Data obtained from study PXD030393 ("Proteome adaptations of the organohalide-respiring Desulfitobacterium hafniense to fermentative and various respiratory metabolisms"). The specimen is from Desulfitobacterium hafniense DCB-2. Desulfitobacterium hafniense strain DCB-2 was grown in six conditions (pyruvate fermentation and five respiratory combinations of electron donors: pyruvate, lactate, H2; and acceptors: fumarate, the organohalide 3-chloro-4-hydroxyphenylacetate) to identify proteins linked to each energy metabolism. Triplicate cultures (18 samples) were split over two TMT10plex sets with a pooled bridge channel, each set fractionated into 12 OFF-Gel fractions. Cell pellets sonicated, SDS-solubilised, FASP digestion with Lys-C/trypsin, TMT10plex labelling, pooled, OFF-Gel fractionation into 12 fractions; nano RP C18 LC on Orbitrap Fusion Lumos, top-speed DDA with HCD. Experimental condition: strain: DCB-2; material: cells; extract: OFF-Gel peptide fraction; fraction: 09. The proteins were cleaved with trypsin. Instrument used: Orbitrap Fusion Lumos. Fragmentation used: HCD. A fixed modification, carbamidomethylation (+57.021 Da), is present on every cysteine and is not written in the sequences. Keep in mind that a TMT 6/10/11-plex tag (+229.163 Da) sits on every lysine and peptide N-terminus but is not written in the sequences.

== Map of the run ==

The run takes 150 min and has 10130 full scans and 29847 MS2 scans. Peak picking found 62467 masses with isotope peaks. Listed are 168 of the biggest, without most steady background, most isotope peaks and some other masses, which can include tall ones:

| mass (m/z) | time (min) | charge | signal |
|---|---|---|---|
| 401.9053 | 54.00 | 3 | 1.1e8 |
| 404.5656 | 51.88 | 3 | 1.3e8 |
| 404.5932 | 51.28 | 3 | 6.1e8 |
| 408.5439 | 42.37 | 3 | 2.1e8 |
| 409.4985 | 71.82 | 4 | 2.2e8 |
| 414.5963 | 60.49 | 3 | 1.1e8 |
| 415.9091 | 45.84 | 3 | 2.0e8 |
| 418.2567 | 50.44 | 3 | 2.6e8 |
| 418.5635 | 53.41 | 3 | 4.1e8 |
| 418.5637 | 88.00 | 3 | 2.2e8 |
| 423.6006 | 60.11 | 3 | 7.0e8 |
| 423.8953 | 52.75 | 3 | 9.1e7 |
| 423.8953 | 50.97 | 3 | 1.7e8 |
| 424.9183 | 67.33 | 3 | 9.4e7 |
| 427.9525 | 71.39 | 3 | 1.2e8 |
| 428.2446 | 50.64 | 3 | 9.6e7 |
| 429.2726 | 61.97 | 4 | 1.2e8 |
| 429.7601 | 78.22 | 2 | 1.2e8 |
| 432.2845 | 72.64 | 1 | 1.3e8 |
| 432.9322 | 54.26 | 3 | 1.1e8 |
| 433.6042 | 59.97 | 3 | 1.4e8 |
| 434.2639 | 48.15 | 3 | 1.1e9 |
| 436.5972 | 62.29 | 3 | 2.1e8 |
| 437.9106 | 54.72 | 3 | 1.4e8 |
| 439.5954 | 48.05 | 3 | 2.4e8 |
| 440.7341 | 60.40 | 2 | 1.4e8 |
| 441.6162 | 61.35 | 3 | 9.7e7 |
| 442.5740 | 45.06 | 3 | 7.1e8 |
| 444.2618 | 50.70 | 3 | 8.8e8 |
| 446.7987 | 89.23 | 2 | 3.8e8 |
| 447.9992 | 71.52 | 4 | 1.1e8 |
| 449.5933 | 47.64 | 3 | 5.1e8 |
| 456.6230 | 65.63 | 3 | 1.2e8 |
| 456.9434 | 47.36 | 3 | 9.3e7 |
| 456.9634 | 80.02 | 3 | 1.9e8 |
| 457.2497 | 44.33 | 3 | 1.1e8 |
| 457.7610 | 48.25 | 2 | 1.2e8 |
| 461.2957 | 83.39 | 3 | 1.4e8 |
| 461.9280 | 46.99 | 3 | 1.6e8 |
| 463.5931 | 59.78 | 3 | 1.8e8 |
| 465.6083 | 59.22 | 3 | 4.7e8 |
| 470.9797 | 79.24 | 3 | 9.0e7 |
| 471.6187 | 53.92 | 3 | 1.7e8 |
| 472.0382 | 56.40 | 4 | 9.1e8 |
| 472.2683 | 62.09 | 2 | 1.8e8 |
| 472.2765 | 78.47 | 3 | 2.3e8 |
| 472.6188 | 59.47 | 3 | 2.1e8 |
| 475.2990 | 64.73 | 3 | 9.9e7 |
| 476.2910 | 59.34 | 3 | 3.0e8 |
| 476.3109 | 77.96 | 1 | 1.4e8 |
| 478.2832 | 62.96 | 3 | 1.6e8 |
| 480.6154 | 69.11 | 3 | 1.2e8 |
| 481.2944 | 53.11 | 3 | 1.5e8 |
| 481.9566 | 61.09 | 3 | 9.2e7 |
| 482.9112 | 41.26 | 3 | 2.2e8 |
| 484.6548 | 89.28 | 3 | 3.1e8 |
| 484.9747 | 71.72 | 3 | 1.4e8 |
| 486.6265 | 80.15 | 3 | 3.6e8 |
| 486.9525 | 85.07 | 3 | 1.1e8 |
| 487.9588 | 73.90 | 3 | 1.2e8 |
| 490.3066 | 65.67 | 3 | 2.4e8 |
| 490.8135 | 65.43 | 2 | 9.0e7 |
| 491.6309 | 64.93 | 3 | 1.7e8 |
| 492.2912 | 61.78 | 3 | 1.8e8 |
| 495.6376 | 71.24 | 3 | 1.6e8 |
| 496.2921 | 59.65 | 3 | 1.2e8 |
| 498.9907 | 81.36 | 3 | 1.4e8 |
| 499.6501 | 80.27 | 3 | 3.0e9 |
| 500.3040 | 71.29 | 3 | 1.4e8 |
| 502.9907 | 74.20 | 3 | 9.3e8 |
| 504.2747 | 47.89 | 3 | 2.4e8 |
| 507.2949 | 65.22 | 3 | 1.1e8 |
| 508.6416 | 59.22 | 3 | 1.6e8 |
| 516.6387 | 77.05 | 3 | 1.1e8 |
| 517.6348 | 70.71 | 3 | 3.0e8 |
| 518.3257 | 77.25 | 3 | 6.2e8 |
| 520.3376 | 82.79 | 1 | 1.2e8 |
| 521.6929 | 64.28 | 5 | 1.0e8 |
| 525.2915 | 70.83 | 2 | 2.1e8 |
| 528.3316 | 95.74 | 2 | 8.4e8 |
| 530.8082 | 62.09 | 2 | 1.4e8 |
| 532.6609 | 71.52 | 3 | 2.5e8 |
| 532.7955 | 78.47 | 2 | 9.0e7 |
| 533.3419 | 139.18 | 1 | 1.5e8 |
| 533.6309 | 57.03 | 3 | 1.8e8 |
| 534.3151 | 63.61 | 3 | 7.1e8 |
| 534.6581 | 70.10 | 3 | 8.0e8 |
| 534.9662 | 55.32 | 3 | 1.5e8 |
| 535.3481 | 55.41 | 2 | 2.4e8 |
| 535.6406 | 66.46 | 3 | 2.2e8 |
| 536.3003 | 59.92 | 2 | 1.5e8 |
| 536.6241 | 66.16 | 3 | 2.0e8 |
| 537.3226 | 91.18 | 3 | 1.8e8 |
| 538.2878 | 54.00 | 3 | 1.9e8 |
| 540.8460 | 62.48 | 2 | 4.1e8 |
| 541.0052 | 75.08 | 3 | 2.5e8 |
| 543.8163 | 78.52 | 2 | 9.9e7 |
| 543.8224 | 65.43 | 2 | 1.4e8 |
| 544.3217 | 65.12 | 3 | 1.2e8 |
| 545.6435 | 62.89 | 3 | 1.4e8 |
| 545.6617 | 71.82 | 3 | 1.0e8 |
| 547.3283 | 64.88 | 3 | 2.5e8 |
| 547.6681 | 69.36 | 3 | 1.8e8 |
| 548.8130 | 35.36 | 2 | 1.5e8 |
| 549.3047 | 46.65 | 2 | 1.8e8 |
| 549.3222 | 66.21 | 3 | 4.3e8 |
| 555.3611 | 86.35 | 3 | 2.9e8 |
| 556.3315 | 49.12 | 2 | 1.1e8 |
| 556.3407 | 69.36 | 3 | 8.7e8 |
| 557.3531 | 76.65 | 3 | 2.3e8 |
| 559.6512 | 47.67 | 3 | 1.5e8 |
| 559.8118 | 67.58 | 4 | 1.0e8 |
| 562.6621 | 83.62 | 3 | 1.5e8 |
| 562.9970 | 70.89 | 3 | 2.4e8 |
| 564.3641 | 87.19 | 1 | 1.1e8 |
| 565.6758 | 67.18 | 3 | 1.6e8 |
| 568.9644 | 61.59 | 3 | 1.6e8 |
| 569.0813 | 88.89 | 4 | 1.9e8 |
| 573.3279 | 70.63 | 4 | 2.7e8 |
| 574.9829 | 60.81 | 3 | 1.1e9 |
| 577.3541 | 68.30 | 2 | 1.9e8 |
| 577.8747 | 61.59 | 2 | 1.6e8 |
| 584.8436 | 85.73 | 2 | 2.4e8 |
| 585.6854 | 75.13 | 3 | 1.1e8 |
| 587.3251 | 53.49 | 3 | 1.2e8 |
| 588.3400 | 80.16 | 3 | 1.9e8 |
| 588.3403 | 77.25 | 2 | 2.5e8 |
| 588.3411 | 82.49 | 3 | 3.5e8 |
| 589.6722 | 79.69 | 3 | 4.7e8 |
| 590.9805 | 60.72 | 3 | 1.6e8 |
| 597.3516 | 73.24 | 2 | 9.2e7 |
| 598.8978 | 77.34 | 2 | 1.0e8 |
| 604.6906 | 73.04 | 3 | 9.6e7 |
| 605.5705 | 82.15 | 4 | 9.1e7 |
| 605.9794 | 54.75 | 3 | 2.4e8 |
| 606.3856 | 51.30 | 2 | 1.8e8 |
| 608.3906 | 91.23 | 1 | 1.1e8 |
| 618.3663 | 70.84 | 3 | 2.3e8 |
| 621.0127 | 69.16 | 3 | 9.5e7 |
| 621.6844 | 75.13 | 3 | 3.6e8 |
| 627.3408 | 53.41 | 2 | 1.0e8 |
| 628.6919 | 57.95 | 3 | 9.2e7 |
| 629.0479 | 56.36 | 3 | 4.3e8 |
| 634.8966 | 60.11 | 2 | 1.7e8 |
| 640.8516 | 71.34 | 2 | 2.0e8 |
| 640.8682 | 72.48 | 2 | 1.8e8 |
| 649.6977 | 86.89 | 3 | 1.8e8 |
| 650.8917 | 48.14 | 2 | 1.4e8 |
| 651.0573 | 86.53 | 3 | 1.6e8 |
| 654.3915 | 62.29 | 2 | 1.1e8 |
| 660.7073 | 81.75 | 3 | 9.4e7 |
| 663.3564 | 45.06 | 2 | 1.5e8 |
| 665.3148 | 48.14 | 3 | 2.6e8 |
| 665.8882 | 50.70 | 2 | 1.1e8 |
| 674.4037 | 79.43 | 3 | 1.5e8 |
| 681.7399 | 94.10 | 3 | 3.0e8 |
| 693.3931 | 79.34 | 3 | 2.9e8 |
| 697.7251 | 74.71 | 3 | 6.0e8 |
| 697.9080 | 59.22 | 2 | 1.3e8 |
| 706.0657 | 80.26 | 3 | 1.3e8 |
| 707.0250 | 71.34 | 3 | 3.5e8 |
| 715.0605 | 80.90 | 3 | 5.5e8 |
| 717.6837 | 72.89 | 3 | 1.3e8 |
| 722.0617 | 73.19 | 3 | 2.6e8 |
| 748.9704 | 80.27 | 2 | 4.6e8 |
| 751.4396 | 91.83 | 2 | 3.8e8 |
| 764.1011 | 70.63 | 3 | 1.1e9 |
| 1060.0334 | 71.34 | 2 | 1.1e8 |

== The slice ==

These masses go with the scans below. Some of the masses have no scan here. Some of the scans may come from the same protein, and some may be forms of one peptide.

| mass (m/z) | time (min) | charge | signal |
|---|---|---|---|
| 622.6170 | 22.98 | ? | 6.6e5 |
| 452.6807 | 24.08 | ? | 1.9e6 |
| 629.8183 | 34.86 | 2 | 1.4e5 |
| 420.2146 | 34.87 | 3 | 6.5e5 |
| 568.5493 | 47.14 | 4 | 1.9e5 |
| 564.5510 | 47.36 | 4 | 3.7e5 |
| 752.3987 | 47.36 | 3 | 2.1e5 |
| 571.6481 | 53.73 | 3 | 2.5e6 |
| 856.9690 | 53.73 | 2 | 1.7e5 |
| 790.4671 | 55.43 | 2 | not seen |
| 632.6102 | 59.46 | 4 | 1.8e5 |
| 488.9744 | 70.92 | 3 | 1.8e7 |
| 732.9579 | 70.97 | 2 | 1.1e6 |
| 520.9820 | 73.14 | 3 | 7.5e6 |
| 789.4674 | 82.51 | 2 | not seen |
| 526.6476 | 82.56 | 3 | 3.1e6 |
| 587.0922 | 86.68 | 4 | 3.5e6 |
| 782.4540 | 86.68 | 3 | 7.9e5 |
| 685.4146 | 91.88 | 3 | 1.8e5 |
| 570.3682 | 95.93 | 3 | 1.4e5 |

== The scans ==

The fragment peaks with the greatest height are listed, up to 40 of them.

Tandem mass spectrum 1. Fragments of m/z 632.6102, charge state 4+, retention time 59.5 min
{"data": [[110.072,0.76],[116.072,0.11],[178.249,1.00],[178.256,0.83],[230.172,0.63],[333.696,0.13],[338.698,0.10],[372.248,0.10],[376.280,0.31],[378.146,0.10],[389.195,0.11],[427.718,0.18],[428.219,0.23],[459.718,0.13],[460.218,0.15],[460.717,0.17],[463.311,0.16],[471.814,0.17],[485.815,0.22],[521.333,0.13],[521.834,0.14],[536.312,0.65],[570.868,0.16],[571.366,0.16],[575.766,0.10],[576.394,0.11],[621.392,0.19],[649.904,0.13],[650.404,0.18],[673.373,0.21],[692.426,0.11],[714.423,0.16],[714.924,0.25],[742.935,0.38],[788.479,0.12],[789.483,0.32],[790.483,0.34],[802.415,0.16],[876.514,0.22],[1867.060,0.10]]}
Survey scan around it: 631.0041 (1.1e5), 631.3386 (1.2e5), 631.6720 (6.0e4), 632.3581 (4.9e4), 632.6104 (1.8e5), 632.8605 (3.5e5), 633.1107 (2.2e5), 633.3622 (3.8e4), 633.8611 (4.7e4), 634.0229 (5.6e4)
Match: TKPGQAVTGEGIQEHCK, secure
Fragment annotation:
* 376.280 = y1
* 536.312 = y2
* 673.373 = y3
* 802.415 = y4
* 485.815 = b5^2
* 521.333 = b6^2
* 570.868 = b7^2
* 621.392 = b8^2
* 649.904 = b9^2
* 714.423 = b10^2
* 742.935 = b11^2
* 428.219 = int(EGIQ)
* 110.072 = Imm-H
* 230.172 = tag ion
* 521.834 = b6^2 13C
* 571.366 = b7^2 13C
* 650.404 = b9^2 13C
* 714.924 = b10^2 13C

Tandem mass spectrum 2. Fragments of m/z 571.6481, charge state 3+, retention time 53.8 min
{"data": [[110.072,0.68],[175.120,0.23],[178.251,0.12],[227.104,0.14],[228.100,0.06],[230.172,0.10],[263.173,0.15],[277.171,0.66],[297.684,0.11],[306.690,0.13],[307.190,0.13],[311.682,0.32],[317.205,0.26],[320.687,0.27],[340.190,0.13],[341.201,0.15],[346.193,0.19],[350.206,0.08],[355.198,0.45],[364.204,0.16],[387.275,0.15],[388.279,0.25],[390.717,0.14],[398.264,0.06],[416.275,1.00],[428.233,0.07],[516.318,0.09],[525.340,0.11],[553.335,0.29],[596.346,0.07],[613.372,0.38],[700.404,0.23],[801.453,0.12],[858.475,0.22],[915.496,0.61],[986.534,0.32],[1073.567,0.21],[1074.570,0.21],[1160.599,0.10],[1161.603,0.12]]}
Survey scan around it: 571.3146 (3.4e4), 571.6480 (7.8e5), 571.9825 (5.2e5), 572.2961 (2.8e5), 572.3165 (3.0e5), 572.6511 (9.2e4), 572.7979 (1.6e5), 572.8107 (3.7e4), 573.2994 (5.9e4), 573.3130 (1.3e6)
Match: SVHSSAGGTSPEIVR, secure
Fragment annotation:
* 175.120 = y1
* 387.275 = y3
* 516.318 = y4
* 613.372 = y5
* 307.190 = y5^2
* 700.404 = y6
* 801.453 = y7
* 858.475 = y8
* 915.496 = y9
* 986.534 = y10
* 1073.567 = y11
* 1160.599 = y12
* 317.205 = b1
* 416.275 = b2
* 553.335 = b3
* 277.171 = b3^2
* 320.687 = b4^2
* 364.204 = b5^2
* 428.233 = b7^2
* 596.346 = y5-NH3
* 398.264 = b2-H2O
* 311.682 = b4-H2O^2
* 355.198 = b5-H2O^2
* 390.717 = b6-H2O^2
* 388.279 = a2
* 525.340 = a3
* 227.104 = int(PE)
* 340.190 = int(PEI)
* 110.072 = Imm-H
* 230.172 = tag ion
* 1074.570 = y11 13C
* 1161.603 = y12 13C

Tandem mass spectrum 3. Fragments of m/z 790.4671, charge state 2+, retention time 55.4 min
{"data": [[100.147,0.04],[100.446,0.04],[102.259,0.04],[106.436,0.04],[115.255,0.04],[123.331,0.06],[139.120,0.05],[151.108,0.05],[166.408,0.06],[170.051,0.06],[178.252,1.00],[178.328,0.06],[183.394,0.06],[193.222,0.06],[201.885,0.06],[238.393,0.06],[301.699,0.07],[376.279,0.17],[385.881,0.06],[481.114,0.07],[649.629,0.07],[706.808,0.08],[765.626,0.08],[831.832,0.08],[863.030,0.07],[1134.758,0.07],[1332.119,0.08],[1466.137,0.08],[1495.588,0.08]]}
Match: unknown

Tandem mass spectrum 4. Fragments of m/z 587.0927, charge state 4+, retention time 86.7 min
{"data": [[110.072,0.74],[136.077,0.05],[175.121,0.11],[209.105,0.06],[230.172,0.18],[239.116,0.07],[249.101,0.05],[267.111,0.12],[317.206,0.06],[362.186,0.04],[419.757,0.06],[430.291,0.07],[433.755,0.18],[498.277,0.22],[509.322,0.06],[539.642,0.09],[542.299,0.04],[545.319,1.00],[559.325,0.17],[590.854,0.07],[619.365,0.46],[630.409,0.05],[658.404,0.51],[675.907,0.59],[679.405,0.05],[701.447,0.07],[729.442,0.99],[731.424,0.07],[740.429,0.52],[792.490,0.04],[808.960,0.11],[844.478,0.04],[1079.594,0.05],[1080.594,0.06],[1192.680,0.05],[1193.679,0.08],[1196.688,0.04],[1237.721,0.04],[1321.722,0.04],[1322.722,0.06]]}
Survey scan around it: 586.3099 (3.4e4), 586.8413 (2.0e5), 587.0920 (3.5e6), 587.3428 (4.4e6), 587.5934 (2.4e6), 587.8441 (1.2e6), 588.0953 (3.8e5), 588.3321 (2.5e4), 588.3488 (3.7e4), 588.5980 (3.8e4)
Match: SIDIAHELGYTKPSISR, secure
Fragment annotation:
* 175.121 = y1
* 559.325 = y5
* 509.322 = y7^2
* 590.854 = y8^2
* 1237.721 = y9
* 619.365 = y9^2
* 675.907 = y10^2
* 740.429 = y11^2
* 808.960 = y12^2
* 539.642 = y12^3
* 844.478 = y13^2
* 317.206 = b1
* 430.291 = b2
* 545.319 = b3
* 658.404 = b4
* 729.442 = b5
* 433.755 = b6^2
* 498.277 = b7^2
* 542.299 = y5-NH3
* 731.424 = y11-H2O^2
* 630.409 = a4
* 701.447 = a5
* 209.105 = int(AH)
* 239.116 = int(HE-CO)
* 249.101 = int(HE-H2O)
* 267.111 = int(HE)
* 679.405 = int(GYTK)
* 110.072 = Imm-H
* 136.077 = Imm-Y
* 230.172 = tag ion

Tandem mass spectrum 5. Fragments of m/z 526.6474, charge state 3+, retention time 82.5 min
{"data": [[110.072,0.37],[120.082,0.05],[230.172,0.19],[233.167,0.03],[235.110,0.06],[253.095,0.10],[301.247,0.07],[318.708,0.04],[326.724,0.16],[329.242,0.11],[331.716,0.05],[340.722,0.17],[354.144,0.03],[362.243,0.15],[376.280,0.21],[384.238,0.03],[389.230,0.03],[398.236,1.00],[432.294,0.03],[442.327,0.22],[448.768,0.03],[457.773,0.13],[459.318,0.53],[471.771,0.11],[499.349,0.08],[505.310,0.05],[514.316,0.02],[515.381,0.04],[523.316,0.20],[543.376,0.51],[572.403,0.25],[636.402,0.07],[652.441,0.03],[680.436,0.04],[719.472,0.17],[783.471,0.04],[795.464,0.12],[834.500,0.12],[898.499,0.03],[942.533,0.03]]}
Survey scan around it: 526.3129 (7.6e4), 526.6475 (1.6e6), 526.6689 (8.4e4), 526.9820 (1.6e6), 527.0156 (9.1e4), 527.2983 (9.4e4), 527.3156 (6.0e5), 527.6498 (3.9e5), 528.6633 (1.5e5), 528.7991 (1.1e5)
Match: VLTHDFIM(+15.99)K, secure
Fragment annotation:
* 376.280 = y1
* 523.316 = y2
* 636.402 = y3
* 318.708 = y3^2
* 783.471 = y4
* 898.499 = y5
* 329.242 = b1
* 442.327 = b2
* 543.376 = b3
* 680.436 = b4
* 340.722 = b4^2
* 795.464 = b5
* 398.236 = b5^2
* 942.533 = b6
* 471.771 = b6^2
* 459.318 = y2-CH4SO
* 505.310 = y2-H2O
* 572.403 = y3-CH4SO
* 719.472 = y4-CH4SO
* 834.500 = y5-CH4SO
* 331.716 = b4-H2O^2
* 389.230 = b5-H2O^2
* 301.247 = a1
* 515.381 = a3
* 652.441 = a4
* 253.095 = int(HD)
* 354.144 = int(THD)
* 110.072 = Imm-H
* 120.082 = Imm-F
* 230.172 = tag ion

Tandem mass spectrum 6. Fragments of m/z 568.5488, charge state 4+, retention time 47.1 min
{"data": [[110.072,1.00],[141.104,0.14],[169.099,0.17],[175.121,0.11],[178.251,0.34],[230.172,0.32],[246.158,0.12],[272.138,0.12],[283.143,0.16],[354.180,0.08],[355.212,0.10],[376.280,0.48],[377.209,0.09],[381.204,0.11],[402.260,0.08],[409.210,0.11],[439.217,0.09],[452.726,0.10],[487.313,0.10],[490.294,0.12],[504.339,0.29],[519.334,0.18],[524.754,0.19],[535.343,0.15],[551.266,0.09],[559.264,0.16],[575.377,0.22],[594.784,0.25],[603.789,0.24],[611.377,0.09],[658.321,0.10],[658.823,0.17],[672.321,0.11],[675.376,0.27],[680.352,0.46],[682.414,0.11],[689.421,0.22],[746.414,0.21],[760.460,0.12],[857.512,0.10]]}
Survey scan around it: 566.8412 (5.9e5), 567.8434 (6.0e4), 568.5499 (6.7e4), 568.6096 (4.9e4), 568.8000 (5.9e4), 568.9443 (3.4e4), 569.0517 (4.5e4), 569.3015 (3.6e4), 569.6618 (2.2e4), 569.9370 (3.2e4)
Match: no reliable match

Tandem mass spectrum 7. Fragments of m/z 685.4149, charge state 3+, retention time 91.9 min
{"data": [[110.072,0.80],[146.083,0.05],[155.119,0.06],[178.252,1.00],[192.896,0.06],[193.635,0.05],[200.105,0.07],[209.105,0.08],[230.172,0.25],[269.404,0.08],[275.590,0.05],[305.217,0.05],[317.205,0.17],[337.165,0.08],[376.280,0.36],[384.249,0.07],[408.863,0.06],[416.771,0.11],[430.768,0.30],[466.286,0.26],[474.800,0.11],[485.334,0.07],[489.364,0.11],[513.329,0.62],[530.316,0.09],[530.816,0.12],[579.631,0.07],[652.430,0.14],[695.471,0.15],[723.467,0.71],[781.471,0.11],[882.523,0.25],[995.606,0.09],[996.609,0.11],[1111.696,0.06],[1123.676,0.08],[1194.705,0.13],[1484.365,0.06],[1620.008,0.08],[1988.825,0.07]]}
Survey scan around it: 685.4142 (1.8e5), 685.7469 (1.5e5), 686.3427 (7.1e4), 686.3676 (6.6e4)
Match: SPVPLHAQLTEYIK, secure
Fragment annotation:
* 376.280 = y1
* 489.364 = y2
* 652.430 = y3
* 781.471 = y4
* 882.523 = y5
* 995.606 = y6
* 1123.676 = y7
* 1194.705 = y8
* 317.205 = b1
* 513.329 = b3
* 723.467 = b5
* 430.768 = b6^2
* 466.286 = b7^2
* 530.316 = b8^2
* 485.334 = a3
* 695.471 = a5
* 200.105 = int(AQ)
* 209.105 = int(HA)
* 337.165 = int(HAQ)
* 110.072 = Imm-H
* 230.172 = tag ion
* 530.816 = b8^2 13C
* 996.609 = y6 13C

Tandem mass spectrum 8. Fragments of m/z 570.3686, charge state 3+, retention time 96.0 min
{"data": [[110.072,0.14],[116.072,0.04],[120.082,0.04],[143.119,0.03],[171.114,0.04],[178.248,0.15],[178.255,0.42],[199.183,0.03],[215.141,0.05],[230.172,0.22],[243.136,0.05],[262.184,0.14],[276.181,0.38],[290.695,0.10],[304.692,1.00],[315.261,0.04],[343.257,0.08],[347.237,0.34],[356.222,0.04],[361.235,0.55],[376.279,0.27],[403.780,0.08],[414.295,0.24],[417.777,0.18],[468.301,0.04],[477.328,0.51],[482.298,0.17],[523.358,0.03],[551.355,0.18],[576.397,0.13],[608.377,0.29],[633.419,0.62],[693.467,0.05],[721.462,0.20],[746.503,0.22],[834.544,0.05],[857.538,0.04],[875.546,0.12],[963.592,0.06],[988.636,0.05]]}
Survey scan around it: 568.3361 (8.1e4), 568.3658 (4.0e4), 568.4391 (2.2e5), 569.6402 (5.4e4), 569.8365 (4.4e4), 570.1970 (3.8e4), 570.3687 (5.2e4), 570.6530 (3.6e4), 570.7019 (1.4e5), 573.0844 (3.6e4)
Match: LAHGLLELGVTK, secure
Fragment annotation:
* 376.279 = y1
* 477.328 = y2
* 576.397 = y3
* 633.419 = y4
* 746.503 = y5
* 875.546 = y6
* 988.636 = y7
* 343.257 = b1
* 414.295 = b2
* 551.355 = b3
* 276.181 = b3^2
* 608.377 = b4
* 304.692 = b4^2
* 721.462 = b5
* 361.235 = b5^2
* 834.544 = b6
* 417.777 = b6^2
* 963.592 = b7
* 482.298 = b7^2
* 857.538 = y6-H2O
* 315.261 = a1
* 523.358 = a3
* 693.467 = a5
* 143.119 = int(GL-CO)
* 171.114 = int(GL)
* 215.141 = int(LE-CO)
* 243.136 = int(LE)
* 356.222 = int(LLE)
* 110.072 = Imm-H
* 230.172 = tag ion

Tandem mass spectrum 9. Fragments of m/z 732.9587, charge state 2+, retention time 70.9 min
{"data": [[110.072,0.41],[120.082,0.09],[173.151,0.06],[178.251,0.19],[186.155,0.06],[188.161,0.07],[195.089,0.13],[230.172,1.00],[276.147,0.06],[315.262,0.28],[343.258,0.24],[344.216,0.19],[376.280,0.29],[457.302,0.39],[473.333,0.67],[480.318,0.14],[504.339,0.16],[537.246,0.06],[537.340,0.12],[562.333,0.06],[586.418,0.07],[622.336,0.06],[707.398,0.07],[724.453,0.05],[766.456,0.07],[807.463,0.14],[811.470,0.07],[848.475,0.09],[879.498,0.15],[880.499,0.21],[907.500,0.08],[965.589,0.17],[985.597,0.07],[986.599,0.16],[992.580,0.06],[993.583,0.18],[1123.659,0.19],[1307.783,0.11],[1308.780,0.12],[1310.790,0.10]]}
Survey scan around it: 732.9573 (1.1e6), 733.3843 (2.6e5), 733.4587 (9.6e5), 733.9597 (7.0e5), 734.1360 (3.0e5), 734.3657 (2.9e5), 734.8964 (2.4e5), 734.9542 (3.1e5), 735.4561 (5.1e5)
Match: IHGVENLPK, secure
Fragment annotation:
* 376.280 = y1
* 473.333 = y2
* 586.418 = y3
* 985.597 = y7
* 343.258 = b1
* 480.318 = b2
* 537.340 = b3
* 879.498 = b6
* 992.580 = b7
* 315.262 = a1
* 110.072 = Imm-H
* 230.172 = tag ion

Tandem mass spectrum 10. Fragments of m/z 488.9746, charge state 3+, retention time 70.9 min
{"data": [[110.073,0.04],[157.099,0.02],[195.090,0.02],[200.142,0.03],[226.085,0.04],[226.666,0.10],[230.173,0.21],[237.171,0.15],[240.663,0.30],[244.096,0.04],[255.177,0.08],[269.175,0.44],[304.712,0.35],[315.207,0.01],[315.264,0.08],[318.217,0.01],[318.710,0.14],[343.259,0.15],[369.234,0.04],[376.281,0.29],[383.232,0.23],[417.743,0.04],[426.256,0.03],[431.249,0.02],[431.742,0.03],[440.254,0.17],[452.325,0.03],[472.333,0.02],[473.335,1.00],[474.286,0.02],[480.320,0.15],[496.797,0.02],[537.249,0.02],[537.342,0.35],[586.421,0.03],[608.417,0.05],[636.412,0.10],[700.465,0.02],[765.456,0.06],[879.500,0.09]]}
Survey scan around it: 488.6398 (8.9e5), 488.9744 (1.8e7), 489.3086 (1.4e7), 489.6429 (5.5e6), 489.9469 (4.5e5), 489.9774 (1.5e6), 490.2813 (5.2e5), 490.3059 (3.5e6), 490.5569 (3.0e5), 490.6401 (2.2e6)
Same neutral mass as scan 9, in a different charge state and at about the same time. Shared peaks include that scan's b1, b2, b3, b6, y1, y2 and y3.
Match: IHGVENLPK, secure
Fragment annotation:
* 376.281 = y1
* 473.335 = y2
* 237.171 = y2^2
* 586.421 = y3
* 700.465 = y4
* 343.259 = b1
* 480.320 = b2
* 240.663 = b2^2
* 537.342 = b3
* 269.175 = b3^2
* 636.412 = b4
* 318.710 = b4^2
* 765.456 = b5
* 383.232 = b5^2
* 879.500 = b6
* 440.254 = b6^2
* 496.797 = b7^2
* 431.249 = b6-H2O^2
* 431.742 = b6-NH3^2
* 315.264 = a1
* 452.325 = a2
* 608.417 = a4
* 157.099 = int(GV)
* 195.090 = int(HG)
* 226.085 = int(EN-H2O)
* 244.096 = int(EN)
* 110.073 = Imm-H
* 230.173 = tag ion

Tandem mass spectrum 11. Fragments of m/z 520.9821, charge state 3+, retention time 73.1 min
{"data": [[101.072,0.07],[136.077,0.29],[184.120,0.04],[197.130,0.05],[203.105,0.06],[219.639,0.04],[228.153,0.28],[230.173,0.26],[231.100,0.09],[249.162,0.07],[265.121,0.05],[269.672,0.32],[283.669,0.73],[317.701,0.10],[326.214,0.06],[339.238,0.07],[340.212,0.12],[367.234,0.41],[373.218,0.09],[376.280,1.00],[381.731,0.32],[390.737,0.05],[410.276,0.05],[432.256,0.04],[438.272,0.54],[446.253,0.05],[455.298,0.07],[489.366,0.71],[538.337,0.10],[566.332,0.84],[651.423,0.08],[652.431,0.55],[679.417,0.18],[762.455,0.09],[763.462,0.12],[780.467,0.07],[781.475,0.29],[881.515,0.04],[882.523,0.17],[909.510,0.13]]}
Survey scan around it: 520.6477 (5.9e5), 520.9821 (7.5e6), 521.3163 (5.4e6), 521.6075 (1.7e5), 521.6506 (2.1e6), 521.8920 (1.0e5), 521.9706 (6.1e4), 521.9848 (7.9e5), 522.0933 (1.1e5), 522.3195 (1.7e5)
Compared with scan 7, the neutral mass is about 493.30 Da lighter. Shared peaks include that scan's y1, y2, y3, y4 and y5. Moved by the same mass, divided by the ion's charge: that scan's b6^2 to 184.120 (b1^2 here), b7^2 to 219.639 (b2^2 here), b8^2 to 283.669 (b3^2 here).
Match: HAQLTEYIK, secure
Fragment annotation:
* 376.280 = y1
* 489.366 = y2
* 652.431 = y3
* 781.475 = y4
* 882.523 = y5
* 367.234 = b1
* 184.120 = b1^2
* 438.272 = b2
* 219.639 = b2^2
* 566.332 = b3
* 283.669 = b3^2
* 679.417 = b4
* 340.212 = b4^2
* 780.467 = b5
* 390.737 = b5^2
* 909.510 = b6
* 763.462 = y4-H2O
* 762.455 = b5-H2O
* 381.731 = b5-H2O^2
* 446.253 = b6-H2O^2
* 339.238 = a1
* 410.276 = a2
* 538.337 = a3
* 651.423 = a4
* 881.515 = a6
* 203.105 = int(TE-CO)
* 231.100 = int(TE)
* 101.072 = Imm-Q
* 136.077 = Imm-Y
* 230.173 = tag ion

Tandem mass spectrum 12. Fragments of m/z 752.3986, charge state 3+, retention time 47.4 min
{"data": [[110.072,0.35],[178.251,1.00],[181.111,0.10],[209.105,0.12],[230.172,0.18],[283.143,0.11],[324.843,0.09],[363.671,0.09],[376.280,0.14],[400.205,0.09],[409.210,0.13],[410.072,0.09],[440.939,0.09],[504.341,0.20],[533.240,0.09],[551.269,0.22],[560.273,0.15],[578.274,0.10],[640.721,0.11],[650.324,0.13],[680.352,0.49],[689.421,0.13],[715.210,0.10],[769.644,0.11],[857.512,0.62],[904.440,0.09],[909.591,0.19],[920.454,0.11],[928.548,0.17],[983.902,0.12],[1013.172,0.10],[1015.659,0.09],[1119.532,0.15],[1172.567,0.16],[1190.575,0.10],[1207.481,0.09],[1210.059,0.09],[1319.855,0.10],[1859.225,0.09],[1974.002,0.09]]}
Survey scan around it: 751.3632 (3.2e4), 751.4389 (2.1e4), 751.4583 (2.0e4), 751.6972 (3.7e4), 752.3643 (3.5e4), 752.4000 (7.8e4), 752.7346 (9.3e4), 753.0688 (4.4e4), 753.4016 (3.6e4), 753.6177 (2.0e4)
Match: TAYDHSQSAHAPANAQK, secure
Fragment annotation:
* 376.280 = y1
* 504.341 = y2
* 689.421 = y4
* 857.512 = y6
* 928.548 = y7
* 680.352 = b4
* 409.210 = b5^2
* 904.440 = b6
* 1119.532 = b8
* 560.273 = b8^2
* 1190.575 = b9
* 400.205 = b5-H2O^2
* 551.269 = b8-H2O^2
* 1172.567 = b9-H2O
* 181.111 = int(AH-CO)
* 209.105 = int(AH)
* 283.143 = int(PAN)
* 110.072 = Imm-H
* 230.172 = tag ion

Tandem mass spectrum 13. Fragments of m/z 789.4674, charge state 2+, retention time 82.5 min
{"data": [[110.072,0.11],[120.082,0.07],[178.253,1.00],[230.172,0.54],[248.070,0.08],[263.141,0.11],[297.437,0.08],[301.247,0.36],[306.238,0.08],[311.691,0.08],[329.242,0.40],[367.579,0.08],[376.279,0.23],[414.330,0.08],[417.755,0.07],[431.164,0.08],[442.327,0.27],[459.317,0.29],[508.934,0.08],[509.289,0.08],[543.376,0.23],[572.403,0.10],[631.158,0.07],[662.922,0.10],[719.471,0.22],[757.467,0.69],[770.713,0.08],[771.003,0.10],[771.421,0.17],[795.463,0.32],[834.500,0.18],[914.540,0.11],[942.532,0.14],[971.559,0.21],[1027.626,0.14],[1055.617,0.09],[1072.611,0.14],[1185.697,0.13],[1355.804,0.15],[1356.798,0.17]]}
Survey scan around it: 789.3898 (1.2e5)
Same neutral mass as scan 5, in a different charge state and at about the same time. Shared peaks include that scan's b1, b2, b3, b5, b6 and y1.
Match: VLTHDFIM(+15.99)K, secure
Fragment annotation:
* 376.279 = y1
* 329.242 = b1
* 442.327 = b2
* 543.376 = b3
* 795.463 = b5
* 942.532 = b6
* 1055.617 = b7
* 459.317 = y2-CH4SO
* 572.403 = y3-CH4SO
* 719.471 = y4-CH4SO
* 834.500 = y5-CH4SO
* 971.559 = y6-CH4SO
* 1072.611 = y7-CH4SO
* 1185.697 = y8-CH4SO
* 301.247 = a1
* 414.330 = a2
* 914.540 = a6
* 1027.626 = a7
* 757.467 = p-CH4SO^2
* 110.072 = Imm-H
* 120.082 = Imm-F
* 230.172 = tag ion

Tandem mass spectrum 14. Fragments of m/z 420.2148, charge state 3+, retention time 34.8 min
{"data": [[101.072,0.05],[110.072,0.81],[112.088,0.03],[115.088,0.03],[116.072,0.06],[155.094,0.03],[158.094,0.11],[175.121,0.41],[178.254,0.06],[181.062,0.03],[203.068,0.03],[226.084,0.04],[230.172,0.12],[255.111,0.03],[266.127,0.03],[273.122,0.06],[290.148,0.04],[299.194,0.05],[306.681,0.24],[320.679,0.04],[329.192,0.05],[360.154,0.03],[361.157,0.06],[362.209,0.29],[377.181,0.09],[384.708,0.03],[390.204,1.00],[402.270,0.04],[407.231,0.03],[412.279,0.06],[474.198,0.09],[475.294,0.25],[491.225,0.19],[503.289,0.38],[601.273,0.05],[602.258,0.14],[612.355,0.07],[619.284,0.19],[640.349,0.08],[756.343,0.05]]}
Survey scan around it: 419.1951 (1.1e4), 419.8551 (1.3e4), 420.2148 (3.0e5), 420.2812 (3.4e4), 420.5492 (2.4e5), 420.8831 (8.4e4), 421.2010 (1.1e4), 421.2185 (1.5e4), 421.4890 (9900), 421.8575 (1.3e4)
Match: CIHQNSDR, secure
Fragment annotation:
* 175.121 = y1
* 290.148 = y2
* 377.181 = y3
* 491.225 = y4
* 619.284 = y5
* 756.343 = y6
* 390.204 = b1
* 503.289 = b2
* 640.349 = b3
* 320.679 = b3^2
* 384.708 = b4^2
* 158.094 = y1-NH3
* 273.122 = y2-NH3
* 360.154 = y3-NH3
* 474.198 = y4-NH3
* 601.273 = y5-H2O
* 602.258 = y5-NH3
* 362.209 = a1
* 475.294 = a2
* 612.355 = a3
* 203.068 = int(SD)
* 266.127 = int(HQ)
* 101.072 = Imm-Q
* 110.072 = Imm-H
* 112.088 = Imm-R-NH3
* 230.172 = tag ion

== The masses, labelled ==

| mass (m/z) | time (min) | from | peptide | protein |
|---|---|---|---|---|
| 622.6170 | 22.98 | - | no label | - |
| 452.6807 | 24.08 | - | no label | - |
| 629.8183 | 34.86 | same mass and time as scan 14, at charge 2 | CIHQNSDR | PAS modulated sigma54 specific transcriptional regulator, Fis family (B8FPV9) |
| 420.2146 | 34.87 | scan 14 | CIHQNSDR | PAS modulated sigma54 specific transcriptional regulator, Fis family (B8FPV9) |
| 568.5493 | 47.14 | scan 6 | no label | - |
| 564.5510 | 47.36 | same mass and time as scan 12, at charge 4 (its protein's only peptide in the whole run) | TAYDHSQSAHAPANAQK | Tail fiber protein (B8FZ58) (rests on one peptide) |
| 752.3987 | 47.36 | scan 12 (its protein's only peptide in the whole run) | TAYDHSQSAHAPANAQK | Tail fiber protein (B8FZ58) (rests on one peptide) |
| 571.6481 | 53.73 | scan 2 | SVHSSAGGTSPEIVR | AMP-dependent synthetase and ligase (B8FXJ5) |
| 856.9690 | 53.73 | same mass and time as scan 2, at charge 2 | SVHSSAGGTSPEIVR | AMP-dependent synthetase and ligase (B8FXJ5) |
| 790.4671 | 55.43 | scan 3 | no label | - |
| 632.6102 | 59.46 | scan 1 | TKPGQAVTGEGIQEHCK | AMP-dependent synthetase and ligase (B8FXJ5) |
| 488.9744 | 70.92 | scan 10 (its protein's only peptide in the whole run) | IHGVENLPK | 1-acyl-sn-glycerol-3-phosphate acyltransferase (B8G2Q4) (rests on one peptide) |
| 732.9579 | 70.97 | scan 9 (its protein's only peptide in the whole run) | IHGVENLPK | 1-acyl-sn-glycerol-3-phosphate acyltransferase (B8G2Q4) (rests on one peptide) |
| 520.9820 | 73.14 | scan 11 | HAQLTEYIK | Transcriptional regulator, GntR family (B8FXN5) |
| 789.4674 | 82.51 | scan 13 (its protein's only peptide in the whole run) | VLTHDFIM(+15.99)K | Stage 0 sporulation protein A homolog (B8FXM6) (rests on one peptide) |
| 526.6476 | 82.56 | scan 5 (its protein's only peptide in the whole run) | VLTHDFIM(+15.99)K | Stage 0 sporulation protein A homolog (B8FXM6) (rests on one peptide) |
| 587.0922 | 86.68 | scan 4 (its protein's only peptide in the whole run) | SIDIAHELGYTKPSISR | Iron (Metal) dependent repressor, DtxR family (B8FQ14) (rests on one peptide) |
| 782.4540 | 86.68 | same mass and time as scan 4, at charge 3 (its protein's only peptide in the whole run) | SIDIAHELGYTKPSISR | Iron (Metal) dependent repressor, DtxR family (B8FQ14) (rests on one peptide) |
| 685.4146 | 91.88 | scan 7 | SPVPLHAQLTEYIK | Transcriptional regulator, GntR family (B8FXN5) |
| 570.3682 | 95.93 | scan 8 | LAHGLLELGVTK | AMP-dependent synthetase and ligase (B8FXJ5) |

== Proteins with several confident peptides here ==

- Scans 1, 2 and 8: 3 peptides of AMP-dependent synthetase and ligase (Dhaf_4595, B8FXJ5). These scans cover residues 45-56, 284-298 and 465-481 of its 525 residues.
- Scans 7 and 11: 2 peptides of Transcriptional regulator, GntR family (Dhaf_4635, B8FXN5). These scans cover residues 7-20 of its 250 residues.